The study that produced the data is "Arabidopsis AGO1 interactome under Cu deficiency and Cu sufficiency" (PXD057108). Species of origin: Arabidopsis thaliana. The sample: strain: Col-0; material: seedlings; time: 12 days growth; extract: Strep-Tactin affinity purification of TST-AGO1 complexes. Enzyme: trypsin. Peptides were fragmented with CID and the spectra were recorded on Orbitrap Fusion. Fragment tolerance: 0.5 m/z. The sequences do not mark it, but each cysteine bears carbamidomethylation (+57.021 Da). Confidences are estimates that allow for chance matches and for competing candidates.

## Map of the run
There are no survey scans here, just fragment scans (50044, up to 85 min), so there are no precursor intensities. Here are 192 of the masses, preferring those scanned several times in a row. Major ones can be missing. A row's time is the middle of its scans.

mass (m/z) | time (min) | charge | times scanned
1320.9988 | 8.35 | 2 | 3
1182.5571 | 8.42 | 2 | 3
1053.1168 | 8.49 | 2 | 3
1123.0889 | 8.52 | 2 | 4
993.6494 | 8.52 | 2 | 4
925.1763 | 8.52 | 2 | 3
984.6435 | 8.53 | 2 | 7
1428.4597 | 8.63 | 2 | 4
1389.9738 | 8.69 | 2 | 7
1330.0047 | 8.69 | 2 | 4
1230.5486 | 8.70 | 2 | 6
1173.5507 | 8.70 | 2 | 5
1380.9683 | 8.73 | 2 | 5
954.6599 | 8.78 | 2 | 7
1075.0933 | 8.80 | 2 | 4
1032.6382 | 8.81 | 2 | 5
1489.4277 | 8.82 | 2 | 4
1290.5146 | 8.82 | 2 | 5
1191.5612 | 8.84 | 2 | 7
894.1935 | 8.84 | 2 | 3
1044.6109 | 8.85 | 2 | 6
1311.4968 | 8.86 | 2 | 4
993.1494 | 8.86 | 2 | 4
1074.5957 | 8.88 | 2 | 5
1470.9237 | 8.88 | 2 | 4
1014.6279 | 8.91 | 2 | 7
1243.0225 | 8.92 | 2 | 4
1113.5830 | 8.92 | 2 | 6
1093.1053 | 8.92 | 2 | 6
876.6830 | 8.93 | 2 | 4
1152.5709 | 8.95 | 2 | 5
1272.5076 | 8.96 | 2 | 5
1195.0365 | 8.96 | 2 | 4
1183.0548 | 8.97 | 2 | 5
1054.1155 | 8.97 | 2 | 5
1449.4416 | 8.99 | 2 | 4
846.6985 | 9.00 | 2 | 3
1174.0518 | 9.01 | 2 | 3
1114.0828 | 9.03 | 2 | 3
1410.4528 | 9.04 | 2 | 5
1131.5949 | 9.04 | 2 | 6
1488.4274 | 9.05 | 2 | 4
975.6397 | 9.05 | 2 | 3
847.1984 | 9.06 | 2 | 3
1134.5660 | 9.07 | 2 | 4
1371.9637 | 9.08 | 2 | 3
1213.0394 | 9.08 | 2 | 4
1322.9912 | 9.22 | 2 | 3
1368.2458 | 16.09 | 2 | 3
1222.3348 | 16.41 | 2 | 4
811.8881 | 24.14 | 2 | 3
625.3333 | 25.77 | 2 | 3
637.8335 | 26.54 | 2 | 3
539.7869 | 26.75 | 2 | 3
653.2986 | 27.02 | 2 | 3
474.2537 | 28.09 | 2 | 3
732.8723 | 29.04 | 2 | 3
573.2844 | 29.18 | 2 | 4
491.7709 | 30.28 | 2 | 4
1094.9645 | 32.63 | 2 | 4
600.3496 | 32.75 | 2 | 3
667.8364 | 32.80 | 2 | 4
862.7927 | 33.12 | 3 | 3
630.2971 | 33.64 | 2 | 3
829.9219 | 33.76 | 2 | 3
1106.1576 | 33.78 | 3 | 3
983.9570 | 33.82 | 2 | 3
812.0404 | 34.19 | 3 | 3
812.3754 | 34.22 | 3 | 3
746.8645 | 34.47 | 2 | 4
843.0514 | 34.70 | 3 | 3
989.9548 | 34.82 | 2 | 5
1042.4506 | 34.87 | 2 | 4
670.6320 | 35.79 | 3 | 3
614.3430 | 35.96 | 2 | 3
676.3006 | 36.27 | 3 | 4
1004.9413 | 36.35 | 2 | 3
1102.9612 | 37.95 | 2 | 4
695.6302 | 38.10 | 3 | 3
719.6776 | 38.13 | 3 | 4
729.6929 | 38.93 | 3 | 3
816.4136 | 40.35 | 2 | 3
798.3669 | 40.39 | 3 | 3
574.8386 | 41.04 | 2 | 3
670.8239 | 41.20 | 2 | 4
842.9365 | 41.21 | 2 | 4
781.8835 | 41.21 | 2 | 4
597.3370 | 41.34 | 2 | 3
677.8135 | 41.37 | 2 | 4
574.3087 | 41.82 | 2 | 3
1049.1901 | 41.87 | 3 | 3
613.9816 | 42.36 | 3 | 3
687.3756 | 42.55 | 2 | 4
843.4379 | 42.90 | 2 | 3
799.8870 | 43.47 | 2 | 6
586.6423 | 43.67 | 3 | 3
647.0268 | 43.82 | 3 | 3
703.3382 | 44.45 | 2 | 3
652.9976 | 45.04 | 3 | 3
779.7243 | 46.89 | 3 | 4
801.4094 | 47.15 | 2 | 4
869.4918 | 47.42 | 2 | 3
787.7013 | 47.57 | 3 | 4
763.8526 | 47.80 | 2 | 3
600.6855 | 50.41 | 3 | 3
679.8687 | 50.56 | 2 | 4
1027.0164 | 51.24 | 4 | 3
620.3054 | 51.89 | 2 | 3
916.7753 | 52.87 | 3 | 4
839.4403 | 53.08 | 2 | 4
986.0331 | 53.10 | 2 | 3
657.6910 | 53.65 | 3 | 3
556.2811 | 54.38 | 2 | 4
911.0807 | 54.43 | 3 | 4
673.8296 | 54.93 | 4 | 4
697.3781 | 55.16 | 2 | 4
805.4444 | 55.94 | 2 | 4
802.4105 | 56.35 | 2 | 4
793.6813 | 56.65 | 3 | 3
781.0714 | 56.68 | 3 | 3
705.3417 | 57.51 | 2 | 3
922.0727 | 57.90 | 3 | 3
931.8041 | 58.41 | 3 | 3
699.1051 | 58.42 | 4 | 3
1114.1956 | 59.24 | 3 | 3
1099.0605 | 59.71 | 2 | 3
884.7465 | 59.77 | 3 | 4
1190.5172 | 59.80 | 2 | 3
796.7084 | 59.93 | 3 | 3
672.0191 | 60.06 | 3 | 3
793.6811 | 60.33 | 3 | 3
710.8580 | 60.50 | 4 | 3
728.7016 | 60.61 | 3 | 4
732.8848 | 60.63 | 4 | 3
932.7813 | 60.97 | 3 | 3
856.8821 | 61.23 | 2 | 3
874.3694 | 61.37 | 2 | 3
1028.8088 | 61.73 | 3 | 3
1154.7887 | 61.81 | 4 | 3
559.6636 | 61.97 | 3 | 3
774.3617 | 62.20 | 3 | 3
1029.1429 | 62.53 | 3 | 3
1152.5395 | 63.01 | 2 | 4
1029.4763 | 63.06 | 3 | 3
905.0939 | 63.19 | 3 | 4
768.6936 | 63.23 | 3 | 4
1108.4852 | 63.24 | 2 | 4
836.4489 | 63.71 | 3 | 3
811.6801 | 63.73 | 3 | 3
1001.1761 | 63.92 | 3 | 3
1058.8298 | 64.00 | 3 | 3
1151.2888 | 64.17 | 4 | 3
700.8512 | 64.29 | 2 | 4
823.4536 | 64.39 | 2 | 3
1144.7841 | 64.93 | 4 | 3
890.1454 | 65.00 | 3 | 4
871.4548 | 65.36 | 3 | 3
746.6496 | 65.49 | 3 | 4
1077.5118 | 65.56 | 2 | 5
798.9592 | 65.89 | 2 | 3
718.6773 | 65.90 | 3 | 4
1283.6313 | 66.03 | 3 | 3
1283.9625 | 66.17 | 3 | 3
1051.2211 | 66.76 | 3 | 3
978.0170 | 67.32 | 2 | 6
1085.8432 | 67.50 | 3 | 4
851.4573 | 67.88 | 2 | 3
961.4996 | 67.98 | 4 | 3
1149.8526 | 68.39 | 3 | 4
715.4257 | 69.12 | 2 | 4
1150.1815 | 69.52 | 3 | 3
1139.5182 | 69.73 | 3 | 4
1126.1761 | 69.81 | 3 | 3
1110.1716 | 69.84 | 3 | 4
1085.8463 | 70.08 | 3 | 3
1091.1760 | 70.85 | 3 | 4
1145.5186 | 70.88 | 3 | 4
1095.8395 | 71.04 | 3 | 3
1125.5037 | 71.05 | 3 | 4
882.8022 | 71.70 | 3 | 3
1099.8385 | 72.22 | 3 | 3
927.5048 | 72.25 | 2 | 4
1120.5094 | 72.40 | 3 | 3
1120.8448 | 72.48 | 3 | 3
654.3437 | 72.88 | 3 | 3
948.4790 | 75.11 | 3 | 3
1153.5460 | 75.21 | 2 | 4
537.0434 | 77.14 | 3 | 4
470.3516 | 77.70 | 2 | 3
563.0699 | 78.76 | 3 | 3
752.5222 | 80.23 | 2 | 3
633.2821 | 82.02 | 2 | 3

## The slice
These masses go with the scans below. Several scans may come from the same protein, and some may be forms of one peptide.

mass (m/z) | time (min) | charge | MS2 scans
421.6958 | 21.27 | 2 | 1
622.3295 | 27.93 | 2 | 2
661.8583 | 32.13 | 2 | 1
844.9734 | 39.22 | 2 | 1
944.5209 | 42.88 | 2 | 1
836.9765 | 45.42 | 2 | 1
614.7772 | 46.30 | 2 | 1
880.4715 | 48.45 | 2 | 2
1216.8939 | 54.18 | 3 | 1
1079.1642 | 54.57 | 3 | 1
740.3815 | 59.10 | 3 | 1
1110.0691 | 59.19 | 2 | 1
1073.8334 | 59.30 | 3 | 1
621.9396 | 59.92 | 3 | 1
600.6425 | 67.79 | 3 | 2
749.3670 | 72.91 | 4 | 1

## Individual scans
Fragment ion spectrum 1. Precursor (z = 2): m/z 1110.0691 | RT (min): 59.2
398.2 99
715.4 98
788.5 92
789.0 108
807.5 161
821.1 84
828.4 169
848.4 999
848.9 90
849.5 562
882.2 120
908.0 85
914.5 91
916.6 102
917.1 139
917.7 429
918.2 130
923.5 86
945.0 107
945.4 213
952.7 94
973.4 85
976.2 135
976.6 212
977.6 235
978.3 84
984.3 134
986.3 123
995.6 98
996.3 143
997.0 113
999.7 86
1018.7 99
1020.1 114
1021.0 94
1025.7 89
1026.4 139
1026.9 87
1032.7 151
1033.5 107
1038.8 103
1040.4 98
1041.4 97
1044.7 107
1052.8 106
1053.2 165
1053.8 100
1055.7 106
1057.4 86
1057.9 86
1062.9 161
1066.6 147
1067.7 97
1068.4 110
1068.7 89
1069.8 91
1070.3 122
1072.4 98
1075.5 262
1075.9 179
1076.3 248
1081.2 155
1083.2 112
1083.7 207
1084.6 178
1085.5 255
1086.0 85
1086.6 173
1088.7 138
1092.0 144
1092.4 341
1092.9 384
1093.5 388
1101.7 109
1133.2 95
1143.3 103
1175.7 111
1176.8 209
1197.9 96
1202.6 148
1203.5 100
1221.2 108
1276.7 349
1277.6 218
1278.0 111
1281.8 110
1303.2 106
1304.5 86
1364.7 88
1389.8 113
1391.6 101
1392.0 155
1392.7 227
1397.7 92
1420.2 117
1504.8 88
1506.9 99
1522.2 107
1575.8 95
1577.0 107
Suggested sequence: ALSDAWALDTAQKPYVWQR (0.90)
Explained peaks:
848.4,y6+
1276.7,y10+
1277.6,y10+ M+1
976.6,y7+
828.4,b8+
917.1,y15++
1175.7,y9+
1577.0,y13+ M+1
1391.6,y11+
715.4,b7+
1575.8,y13+
788.5,y13++
1504.8,y12+

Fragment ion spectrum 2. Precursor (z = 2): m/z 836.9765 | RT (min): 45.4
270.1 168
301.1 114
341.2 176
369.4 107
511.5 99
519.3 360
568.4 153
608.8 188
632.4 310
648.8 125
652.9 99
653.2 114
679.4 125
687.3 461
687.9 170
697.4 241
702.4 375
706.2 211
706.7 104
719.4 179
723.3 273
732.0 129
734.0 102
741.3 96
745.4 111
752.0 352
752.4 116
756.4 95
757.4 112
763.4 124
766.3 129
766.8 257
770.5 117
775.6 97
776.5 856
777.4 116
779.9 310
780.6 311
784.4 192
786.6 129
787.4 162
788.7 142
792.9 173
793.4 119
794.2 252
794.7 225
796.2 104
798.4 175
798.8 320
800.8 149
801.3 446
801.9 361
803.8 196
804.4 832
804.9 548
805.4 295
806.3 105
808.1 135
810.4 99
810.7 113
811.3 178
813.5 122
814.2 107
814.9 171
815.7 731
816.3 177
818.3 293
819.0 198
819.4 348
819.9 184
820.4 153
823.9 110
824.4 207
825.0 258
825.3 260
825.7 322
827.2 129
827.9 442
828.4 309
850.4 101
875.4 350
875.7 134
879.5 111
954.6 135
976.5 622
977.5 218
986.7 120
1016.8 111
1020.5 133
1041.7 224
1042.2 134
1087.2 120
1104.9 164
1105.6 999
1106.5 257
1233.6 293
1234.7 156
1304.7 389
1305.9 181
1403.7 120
Suggested sequence: AVVVAKETVGSLGGMVR (0.99)
Explained peaks:
1105.6,y11+
776.5,y8+
976.5,y10+
827.9,precursor-H2O++
1304.7,y13+
702.4,y14++ or y7-NH3+
801.9,y16++
519.3,y5+
752.0,y15++
875.4,y9+
632.4,y6+
1233.6,y12+
1106.5,y11+ M+1
697.4,b7+
1041.7,b11+
977.5,y10+ M+1
719.4,y7+
270.1,b3+
1234.7,y12+ M+1
568.4,b6+
954.6,b10+
679.4,b7-H2O+
1403.7,y14+
777.4,y8+ M+1
879.5,b9-H2O+
369.4,b4+
652.9,y13++

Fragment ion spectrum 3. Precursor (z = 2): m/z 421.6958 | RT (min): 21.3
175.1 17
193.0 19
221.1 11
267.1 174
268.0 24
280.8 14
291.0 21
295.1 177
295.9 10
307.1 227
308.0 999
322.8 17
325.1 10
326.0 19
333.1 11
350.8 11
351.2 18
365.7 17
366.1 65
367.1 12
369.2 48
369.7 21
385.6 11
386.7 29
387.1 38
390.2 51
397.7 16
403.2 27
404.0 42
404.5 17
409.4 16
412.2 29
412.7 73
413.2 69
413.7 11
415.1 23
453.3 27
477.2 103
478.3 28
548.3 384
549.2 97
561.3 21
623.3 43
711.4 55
Suggested sequence: MYASGSAR (0.99)
Explained peaks:
548.3,y6+
295.1,b2+
267.1,a2+
477.2,y5+
549.2,y6+ M+1
412.7,precursor-H2O++
366.1,b3+
711.4,y7+
390.2,y4+
478.3,y5+ M+1
453.3,b4+
367.1,b3+ M+1

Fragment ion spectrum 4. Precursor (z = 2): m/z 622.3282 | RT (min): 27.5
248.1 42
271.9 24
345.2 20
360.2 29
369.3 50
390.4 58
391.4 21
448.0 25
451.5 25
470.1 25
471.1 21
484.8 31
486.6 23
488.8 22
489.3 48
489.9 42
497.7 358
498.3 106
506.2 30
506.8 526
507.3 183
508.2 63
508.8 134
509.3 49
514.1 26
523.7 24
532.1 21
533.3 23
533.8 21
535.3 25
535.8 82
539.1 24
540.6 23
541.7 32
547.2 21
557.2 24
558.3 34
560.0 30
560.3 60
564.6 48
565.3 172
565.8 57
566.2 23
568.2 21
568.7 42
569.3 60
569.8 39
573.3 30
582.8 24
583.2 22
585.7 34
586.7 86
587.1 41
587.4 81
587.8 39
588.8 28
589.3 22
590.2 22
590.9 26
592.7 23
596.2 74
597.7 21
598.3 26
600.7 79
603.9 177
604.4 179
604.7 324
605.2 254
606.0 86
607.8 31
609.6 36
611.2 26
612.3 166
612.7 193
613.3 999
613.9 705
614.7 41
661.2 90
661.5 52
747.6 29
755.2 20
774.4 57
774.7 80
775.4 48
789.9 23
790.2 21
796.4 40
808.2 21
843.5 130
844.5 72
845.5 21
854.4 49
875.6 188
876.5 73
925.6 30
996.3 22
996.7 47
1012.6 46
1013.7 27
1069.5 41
Suggested sequence: CAHTLTAVAATK (0.99)
Explained peaks:
613.3,precursor-H2O++
506.8,y10++
875.6,y9+
565.3,b5-H2O+
661.2,y7+
774.7,y8+
876.5,y9+ M+1
560.3,y6+
390.4,y4+
854.4,b8+
489.3,y5+
996.7,b10+
1012.6,y10+
248.1,y2+
925.6,b9+
1013.7,y10+ M+1
391.4,y4+ M+1

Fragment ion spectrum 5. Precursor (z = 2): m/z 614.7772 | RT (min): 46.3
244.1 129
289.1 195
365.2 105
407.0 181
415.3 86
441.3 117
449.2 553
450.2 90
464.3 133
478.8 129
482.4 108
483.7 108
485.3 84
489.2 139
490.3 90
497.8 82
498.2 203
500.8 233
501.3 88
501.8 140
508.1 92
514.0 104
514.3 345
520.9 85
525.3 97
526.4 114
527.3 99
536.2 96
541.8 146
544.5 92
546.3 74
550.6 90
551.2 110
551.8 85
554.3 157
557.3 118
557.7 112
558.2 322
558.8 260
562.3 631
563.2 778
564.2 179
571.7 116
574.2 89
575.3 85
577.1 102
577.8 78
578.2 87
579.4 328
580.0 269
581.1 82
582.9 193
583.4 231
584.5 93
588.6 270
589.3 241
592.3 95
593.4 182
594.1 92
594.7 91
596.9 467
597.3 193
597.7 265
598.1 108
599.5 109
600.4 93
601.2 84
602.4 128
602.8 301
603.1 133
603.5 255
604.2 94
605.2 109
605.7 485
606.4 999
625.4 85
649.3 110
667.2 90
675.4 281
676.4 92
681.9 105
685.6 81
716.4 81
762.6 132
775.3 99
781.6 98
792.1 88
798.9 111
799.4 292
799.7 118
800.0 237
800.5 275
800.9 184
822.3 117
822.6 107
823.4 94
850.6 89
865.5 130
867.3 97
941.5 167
Suggested sequence: SDGM(+15.99)FLLCGGR (0.99)
Explained peaks:
562.3,y5+
449.2,y4+
605.7,precursor-H2O++
675.4,y6+
289.1,y3+
407.0,b4+
822.3,y7+
676.4,y6+ M+1
450.2,y4+ M+1
667.2,b6+

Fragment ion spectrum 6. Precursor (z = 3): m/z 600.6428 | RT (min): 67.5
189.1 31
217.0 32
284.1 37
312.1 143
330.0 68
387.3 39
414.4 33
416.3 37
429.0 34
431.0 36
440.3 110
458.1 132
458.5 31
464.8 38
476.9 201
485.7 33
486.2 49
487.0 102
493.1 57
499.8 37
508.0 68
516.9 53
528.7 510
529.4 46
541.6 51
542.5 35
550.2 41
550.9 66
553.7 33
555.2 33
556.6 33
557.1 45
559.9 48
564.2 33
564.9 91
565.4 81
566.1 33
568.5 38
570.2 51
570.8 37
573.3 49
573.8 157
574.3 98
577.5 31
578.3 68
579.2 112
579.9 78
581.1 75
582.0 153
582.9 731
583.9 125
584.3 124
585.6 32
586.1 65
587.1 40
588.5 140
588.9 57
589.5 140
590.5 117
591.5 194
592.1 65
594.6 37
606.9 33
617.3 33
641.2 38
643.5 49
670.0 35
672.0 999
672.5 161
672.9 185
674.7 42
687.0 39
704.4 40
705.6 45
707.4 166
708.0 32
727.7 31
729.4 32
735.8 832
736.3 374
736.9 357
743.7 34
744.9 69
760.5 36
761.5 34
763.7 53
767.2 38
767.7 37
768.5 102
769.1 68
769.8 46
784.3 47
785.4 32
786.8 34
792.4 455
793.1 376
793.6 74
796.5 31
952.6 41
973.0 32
Suggested sequence: DTLGAPLGDAYGLLMHR (0.90)
Explained peaks:
672.0,y12++
735.8,y14++
528.7,y15+++ or b11-H2O++
792.4,y15++
707.4,y13++ or b8-H2O+
312.1,y2+
458.1,b5+
440.3,b5-H2O+
387.3,b4+
555.2,b6+
217.0,b2+
189.1,a2+

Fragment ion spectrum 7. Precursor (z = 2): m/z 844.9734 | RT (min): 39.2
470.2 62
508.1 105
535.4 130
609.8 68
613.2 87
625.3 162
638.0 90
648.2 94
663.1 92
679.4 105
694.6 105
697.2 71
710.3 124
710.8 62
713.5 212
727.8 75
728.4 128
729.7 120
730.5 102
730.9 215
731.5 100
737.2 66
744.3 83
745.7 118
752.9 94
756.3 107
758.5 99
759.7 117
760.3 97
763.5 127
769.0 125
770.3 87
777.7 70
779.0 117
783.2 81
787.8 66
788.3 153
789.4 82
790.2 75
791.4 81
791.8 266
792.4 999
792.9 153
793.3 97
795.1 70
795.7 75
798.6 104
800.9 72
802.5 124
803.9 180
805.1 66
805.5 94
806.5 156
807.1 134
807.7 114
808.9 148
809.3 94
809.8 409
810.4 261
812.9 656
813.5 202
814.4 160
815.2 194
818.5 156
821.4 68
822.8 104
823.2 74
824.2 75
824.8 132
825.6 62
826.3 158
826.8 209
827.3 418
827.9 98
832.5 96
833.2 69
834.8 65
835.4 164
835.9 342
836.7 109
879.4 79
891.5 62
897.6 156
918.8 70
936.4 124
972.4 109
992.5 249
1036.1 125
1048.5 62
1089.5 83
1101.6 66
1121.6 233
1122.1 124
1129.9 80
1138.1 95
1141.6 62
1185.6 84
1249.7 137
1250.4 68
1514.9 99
Compared with scan 2, the neutral mass is about 15.99 Da heavier. Moved by the same mass: scan 2's y5+ to 535.4, y6+ to 648.2, y8+ to 792.4, y9+ to 891.5, y10+ to 992.5.
Suggested sequence: AVVVAKETVGSLGGM(+15.99)VR (0.99)
Explained peaks:
792.4,y8+
809.8,y16++
835.9,precursor-H2O++
992.5,y10+
1121.6,y11+
625.3,y12++
897.6,b9+
1249.7,y12+
535.4,y5+
679.4,b7-H2O+
798.6,b8+
1514.9,b16+
648.2,y6+
879.4,b9-H2O+
891.5,y9+

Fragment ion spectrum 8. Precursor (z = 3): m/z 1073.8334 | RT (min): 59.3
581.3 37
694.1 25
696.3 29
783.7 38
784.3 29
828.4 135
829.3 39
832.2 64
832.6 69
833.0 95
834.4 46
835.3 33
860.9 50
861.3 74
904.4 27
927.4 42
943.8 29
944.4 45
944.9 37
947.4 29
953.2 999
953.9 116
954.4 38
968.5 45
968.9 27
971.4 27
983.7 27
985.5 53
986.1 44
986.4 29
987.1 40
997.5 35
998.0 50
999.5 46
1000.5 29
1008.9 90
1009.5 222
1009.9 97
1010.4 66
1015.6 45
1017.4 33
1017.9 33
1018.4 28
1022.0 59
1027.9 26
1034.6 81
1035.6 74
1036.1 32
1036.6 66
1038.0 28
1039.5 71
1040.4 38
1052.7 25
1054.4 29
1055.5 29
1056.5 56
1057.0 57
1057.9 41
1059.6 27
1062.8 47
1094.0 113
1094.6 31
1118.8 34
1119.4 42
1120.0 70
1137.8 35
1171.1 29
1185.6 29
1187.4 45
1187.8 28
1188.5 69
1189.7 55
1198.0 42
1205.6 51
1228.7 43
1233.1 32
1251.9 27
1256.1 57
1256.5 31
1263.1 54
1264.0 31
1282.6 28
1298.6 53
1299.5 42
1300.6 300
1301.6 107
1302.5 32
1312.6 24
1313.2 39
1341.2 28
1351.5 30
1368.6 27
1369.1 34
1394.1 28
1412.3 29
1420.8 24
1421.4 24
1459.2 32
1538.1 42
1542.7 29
Suggested sequence: FSYAARPPSGSEPSFSMSEGLSLDENSLEK (0.90)
Explained peaks:
1008.9,b19++
1034.6,y9+ or b10+
834.4,y7+
696.3,b6+
1420.8,y13+

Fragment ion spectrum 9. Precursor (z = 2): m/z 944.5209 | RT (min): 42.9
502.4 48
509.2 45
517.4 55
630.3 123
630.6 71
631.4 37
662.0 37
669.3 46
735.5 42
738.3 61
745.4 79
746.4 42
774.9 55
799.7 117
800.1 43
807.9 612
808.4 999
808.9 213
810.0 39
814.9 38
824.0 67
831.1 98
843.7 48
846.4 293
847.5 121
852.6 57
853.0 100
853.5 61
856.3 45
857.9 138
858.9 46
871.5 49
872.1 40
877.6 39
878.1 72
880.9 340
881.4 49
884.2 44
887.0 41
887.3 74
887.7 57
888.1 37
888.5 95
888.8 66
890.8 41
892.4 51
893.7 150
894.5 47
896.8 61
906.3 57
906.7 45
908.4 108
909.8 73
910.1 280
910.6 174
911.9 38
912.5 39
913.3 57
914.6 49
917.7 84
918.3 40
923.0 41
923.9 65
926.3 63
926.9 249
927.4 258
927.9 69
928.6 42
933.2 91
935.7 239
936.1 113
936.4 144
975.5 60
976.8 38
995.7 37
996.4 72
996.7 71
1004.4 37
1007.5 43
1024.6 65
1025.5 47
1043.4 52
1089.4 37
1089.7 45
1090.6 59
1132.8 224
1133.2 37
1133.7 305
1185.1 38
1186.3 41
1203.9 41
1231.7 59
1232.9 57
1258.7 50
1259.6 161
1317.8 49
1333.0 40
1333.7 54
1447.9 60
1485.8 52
Suggested sequence: LAGVTNTVHSYDILTRK (0.90)
Explained peaks:
935.7,precursor-H2O++
1132.8,y9+
893.7,b9+
630.3,y5+
908.4,y7+
745.4,y6+
738.3,b8-H2O+
1231.7,y10+
1232.9,y10+ M+1
517.4,y4+
1258.7,b12+
894.5,b9+ M+1
746.4,y6+ M+1
995.7,y8+

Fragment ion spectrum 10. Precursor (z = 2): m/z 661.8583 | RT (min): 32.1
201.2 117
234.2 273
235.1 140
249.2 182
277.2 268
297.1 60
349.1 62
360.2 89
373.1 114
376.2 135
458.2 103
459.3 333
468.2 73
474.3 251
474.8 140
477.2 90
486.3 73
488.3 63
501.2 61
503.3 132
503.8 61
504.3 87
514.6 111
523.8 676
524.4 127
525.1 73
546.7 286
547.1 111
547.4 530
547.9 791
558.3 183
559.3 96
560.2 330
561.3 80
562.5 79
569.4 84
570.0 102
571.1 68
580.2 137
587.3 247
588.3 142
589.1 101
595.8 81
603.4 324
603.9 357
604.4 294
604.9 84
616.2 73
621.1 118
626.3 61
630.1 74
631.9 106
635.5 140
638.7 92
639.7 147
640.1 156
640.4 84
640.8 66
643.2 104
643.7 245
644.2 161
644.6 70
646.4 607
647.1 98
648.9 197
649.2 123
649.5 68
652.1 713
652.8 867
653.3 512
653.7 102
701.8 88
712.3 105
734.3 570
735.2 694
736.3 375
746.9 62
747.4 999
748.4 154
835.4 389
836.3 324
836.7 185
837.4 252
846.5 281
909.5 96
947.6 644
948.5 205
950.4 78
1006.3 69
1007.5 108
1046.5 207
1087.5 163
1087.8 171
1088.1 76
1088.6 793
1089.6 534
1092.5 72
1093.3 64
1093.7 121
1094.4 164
Suggested sequence: YLVTVTGNDGKR (0.99)
Explained peaks:
747.4,y7+
652.8,precursor-H2O++
523.8,y10++
947.6,y9+
646.4,y6+
734.3,b7+
459.3,b4-H2O+
846.5,y8+
277.2,b2+
474.3,y9++
1046.5,y10+
948.5,y9+ M+1
558.3,b5-H2O+
249.2,a2+
748.4,y7+ M+1
376.2,b3+
458.2,y4-NH3+
477.2,b4+
360.2,y3+
649.5,a6+

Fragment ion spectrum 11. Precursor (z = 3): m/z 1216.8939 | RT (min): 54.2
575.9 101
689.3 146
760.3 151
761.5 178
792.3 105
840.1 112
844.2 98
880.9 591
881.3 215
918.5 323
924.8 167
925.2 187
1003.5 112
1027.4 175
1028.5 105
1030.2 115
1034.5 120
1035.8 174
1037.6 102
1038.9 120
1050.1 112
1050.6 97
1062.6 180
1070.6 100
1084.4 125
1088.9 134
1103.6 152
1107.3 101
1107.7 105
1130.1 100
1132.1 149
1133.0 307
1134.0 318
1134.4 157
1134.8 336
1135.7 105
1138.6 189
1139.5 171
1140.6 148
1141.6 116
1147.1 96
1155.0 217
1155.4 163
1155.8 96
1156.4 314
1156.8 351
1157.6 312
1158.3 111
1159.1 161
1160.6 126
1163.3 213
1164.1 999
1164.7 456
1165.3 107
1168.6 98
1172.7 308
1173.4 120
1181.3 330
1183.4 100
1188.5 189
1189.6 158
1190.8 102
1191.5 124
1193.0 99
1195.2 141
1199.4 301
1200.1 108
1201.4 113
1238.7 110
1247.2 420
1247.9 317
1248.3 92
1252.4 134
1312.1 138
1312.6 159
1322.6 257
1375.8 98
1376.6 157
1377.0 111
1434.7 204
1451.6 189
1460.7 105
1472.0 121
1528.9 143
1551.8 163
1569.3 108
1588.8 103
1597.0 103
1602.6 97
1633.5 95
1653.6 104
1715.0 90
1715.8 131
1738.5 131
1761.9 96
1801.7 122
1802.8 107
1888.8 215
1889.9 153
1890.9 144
Suggested sequence: AAQLGAGTLDEEPSTSDASSPIVESTTDGTANEGDVR (0.90)
Explained peaks:
1164.1,b24++
880.9,y17++
1247.2,y25++
1156.8,b12+
1134.8,y11+
918.5,y9+
1157.6,b12+ M+1
1322.6,y13+
1155.0,y23++ or b24-H2O++
1888.8,b20+
1138.6,b12-H2O+
1451.6,y14+
1027.4,b11+
1139.5,b12-H2O+ M+1
924.8,y18++
1889.9,b20+ M+1
760.3,y7+
689.3,y6+
1528.9,b16+ or b32-H2O++
1801.7,b19+
1050.1,b22++
1003.5,y20++
1569.3,y31++
1802.8,b19+ M+1
1028.5,b11+ M+1
1135.7,y11+ M+1
1633.5,y33++
1715.0,b18+

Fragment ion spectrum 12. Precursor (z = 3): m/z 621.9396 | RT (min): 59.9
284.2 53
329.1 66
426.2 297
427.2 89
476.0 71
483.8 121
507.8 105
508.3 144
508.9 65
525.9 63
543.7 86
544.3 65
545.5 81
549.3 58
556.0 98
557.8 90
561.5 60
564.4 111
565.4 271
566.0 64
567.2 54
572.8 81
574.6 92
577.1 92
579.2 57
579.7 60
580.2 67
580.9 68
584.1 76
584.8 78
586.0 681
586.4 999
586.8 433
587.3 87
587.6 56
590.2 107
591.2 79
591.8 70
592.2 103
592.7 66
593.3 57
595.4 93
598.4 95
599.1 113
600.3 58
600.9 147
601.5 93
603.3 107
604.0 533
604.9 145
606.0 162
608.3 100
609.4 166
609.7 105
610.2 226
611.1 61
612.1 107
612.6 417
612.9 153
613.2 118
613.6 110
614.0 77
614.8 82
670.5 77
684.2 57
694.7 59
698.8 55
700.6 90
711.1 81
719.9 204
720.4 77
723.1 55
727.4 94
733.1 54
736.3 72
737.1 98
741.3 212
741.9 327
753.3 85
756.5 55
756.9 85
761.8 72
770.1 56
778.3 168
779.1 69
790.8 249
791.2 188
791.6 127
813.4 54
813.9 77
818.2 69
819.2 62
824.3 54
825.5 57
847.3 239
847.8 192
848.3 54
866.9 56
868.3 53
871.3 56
Suggested sequence: TLETFWDDEDDAPGPR (0.90)
Explained peaks:
612.6,y6+
426.2,y4+
719.9,b12++
778.3,b6+
592.2,b5+
727.4,y7+
543.7,y10++
329.1,y3+

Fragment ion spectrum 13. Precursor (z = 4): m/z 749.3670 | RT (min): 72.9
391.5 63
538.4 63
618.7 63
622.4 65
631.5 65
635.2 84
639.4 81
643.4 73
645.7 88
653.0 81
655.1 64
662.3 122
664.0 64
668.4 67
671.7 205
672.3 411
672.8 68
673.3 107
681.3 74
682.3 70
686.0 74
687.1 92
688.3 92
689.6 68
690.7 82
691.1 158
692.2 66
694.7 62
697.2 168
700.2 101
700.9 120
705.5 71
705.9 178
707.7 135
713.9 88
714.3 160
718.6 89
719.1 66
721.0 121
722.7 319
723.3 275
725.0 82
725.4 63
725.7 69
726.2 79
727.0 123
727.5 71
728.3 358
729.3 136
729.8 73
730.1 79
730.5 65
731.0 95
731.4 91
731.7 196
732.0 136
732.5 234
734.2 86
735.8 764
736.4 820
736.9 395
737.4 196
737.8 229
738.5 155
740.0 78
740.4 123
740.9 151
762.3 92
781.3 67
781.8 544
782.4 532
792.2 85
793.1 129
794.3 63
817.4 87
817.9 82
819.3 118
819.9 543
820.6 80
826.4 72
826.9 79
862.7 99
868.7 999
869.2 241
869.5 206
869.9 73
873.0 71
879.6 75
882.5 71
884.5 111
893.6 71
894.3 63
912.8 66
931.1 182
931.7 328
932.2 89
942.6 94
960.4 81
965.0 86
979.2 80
Suggested sequence: SDGMFLLCGGRDTLGAPLGDAYGLLMHR at M+1 (0.95)
Explained peaks:
868.7,y24+++
735.8,y14++
781.8,y22+++ or b15-H2O++
931.7,b18++
705.9,b13++
762.3,b14++
960.4,y8+ or b19++

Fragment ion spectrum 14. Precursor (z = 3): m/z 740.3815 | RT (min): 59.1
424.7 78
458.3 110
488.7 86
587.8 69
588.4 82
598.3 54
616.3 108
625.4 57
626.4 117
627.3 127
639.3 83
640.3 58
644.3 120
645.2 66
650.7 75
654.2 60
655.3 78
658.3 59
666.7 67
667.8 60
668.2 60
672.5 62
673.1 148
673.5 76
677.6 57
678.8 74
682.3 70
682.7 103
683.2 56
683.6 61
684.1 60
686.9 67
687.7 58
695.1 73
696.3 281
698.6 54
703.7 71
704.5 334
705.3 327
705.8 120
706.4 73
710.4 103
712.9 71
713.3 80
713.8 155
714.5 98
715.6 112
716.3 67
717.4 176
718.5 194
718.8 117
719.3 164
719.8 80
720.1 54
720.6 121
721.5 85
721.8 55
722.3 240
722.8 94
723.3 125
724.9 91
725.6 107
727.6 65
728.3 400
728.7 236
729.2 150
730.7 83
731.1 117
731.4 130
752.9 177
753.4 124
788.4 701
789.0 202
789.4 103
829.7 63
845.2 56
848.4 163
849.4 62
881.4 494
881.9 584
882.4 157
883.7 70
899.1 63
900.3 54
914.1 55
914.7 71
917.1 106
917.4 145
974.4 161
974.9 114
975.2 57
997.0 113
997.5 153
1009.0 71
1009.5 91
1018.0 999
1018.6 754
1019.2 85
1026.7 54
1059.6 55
Same neutral mass as scan 1, at another charge and at about the same time. Recurring here: scan 1's y6+, y13++ and y15++.
Suggested sequence: ALSDAWALDTAQKPYVWQR (0.99)
Explained peaks:
1018.0,y17++
788.4,y13++
881.9,y14++
696.3,y11++
752.9,y12++
848.4,y6+
974.4,y16++
644.3,b6+
458.3,b5+
917.1,y15++
588.4,y4+ or y9++
645.2,b6+ M+1
849.4,y6+ M+1

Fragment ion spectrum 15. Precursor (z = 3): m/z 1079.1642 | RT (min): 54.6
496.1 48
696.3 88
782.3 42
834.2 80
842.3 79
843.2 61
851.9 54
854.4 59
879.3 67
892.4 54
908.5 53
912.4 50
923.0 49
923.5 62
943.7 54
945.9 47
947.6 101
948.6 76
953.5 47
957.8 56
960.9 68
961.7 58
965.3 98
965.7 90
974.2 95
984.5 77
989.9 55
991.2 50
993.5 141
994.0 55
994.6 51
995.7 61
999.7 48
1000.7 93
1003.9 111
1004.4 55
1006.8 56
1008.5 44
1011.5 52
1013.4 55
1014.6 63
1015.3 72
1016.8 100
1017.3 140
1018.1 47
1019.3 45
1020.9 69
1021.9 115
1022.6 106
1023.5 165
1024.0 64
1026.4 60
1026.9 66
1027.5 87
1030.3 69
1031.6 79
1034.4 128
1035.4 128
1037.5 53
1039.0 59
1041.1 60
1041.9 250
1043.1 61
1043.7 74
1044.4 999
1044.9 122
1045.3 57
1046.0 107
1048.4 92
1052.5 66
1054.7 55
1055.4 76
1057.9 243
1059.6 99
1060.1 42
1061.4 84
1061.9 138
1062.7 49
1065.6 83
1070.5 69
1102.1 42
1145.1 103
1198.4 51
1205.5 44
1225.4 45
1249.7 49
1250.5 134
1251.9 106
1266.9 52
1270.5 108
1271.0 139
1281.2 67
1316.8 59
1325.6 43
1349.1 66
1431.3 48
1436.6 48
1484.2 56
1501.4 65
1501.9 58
Against scan 8, the neutral mass is about 15.99 Da heavier. The peaks in common include scan 8's b6+ and y7+. Moved by the same mass, divided by the ion's charge: scan 8's b19++ to 1016.8.
Suggested sequence: FSYAARPPSGSEPSFSM(+15.99)SEGLSLDENSLEK (0.90)
Explained peaks:
1057.9,y19++
993.5,y18++
1017.3,b10-NH3+ or y9-NH3+
1271.0,y24++
1250.5,b12+
1034.4,y9+ or b10+
1044.9,b20++
1145.1,b22++
947.6,y8+
1016.8,b19++
696.3,b6+
834.2,y7+
948.6,y8+ M+1

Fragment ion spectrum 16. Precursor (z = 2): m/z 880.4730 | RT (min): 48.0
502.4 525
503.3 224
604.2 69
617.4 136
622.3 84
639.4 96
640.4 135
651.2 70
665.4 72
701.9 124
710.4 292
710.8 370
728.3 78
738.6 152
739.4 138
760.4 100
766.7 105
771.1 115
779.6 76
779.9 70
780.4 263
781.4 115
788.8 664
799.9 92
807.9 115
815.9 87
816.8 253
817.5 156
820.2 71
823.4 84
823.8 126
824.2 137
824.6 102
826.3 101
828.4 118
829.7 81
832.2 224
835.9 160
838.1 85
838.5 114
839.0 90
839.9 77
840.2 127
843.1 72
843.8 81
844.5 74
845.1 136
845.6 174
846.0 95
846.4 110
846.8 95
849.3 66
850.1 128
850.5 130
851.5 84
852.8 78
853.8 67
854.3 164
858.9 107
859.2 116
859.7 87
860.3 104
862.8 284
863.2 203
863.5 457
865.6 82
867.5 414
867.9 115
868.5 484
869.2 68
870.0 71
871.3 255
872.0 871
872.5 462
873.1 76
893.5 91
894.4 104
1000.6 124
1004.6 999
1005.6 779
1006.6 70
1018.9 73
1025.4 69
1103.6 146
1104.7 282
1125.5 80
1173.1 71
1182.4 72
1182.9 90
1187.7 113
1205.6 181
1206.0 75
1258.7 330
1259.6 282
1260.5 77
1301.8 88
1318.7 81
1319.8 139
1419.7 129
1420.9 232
Relative to scan 9, the neutral mass is about 128.10 Da lighter. The peaks in common include scan 9's b9+ and b12+. Shifted by that mass: scan 9's y5+ to 502.4 (y4+ here), y6+ to 617.4 (y5+ here), y7+ to 780.4 (y6+ here), y8+ to 867.5 (y7+ here), y9+ to 1004.6 (y8+ here).
Suggested sequence: LAGVTNTVHSYDILTR (0.99)
Explained peaks:
1004.6,y8+
872.0,precursor-H2O++
1005.6,y8+ M+1
788.8,y14++
502.4,y4+
867.5,y7+
710.8,y12++
1258.7,b12+
1259.6,b12+ M+1
780.4,y6+
503.3,y4+ M+1
1103.6,y9+
824.2,y15++
617.4,y5+
640.4,b7-NH3+
850.5,y7-NH3+
1419.7,y12+
781.4,y6+ M+1
1187.7,y10-NH3+
639.4,b7-H2O+
893.5,b9+
851.5,y7-NH3+ M+1
1318.7,y11+
1125.5,b11-H2O+
779.6,y14-H2O++

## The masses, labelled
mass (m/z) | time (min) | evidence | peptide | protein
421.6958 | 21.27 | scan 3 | MYASGSAR | BSL1
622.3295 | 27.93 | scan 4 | CAHTLTAVAATK | BSL1
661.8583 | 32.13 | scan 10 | YLVTVTGNDGKR | BSL1
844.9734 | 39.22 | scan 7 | AVVVAKETVGSLGGM(+15.99)VR | BSL1
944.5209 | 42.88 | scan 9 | LAGVTNTVHSYDILTRK | BSL1
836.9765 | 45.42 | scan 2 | AVVVAKETVGSLGGMVR | BSL1
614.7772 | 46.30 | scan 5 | SDGM(+15.99)FLLCGGR | BSL1
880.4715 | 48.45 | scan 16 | LAGVTNTVHSYDILTR | BSL1
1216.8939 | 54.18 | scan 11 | AAQLGAGTLDEEPSTSDASSPIVESTTDGTANEGDVR | BSL1
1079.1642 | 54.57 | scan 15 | FSYAARPPSGSEPSFSM(+15.99)SEGLSLDENSLEK | BSL1
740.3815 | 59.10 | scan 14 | ALSDAWALDTAQKPYVWQR | BSL1
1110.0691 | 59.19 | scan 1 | ALSDAWALDTAQKPYVWQR | BSL1
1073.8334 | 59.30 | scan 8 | FSYAARPPSGSEPSFSMSEGLSLDENSLEK | BSL1
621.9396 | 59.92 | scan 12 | TLETFWDDEDDAPGPR | BSL1
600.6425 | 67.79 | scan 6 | DTLGAPLGDAYGLLMHR | BSL1
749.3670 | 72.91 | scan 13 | SDGMFLLCGGRDTLGAPLGDAYGLLMHR at M+1 | BSL1

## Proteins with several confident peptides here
- Scans 1, 2, 3, 4, 5, 6, 7, 8, 9, 10, 11, 12, 13, 14, 15 and 16: 13 peptides of Serine/threonine-protein phosphatase BSL1 (BSL1, Q8L7U5). These scans cover residues 15-42, 69-85, 164-194, 206-241, 384-413, 431-467 and 472-488 of its 881 residues.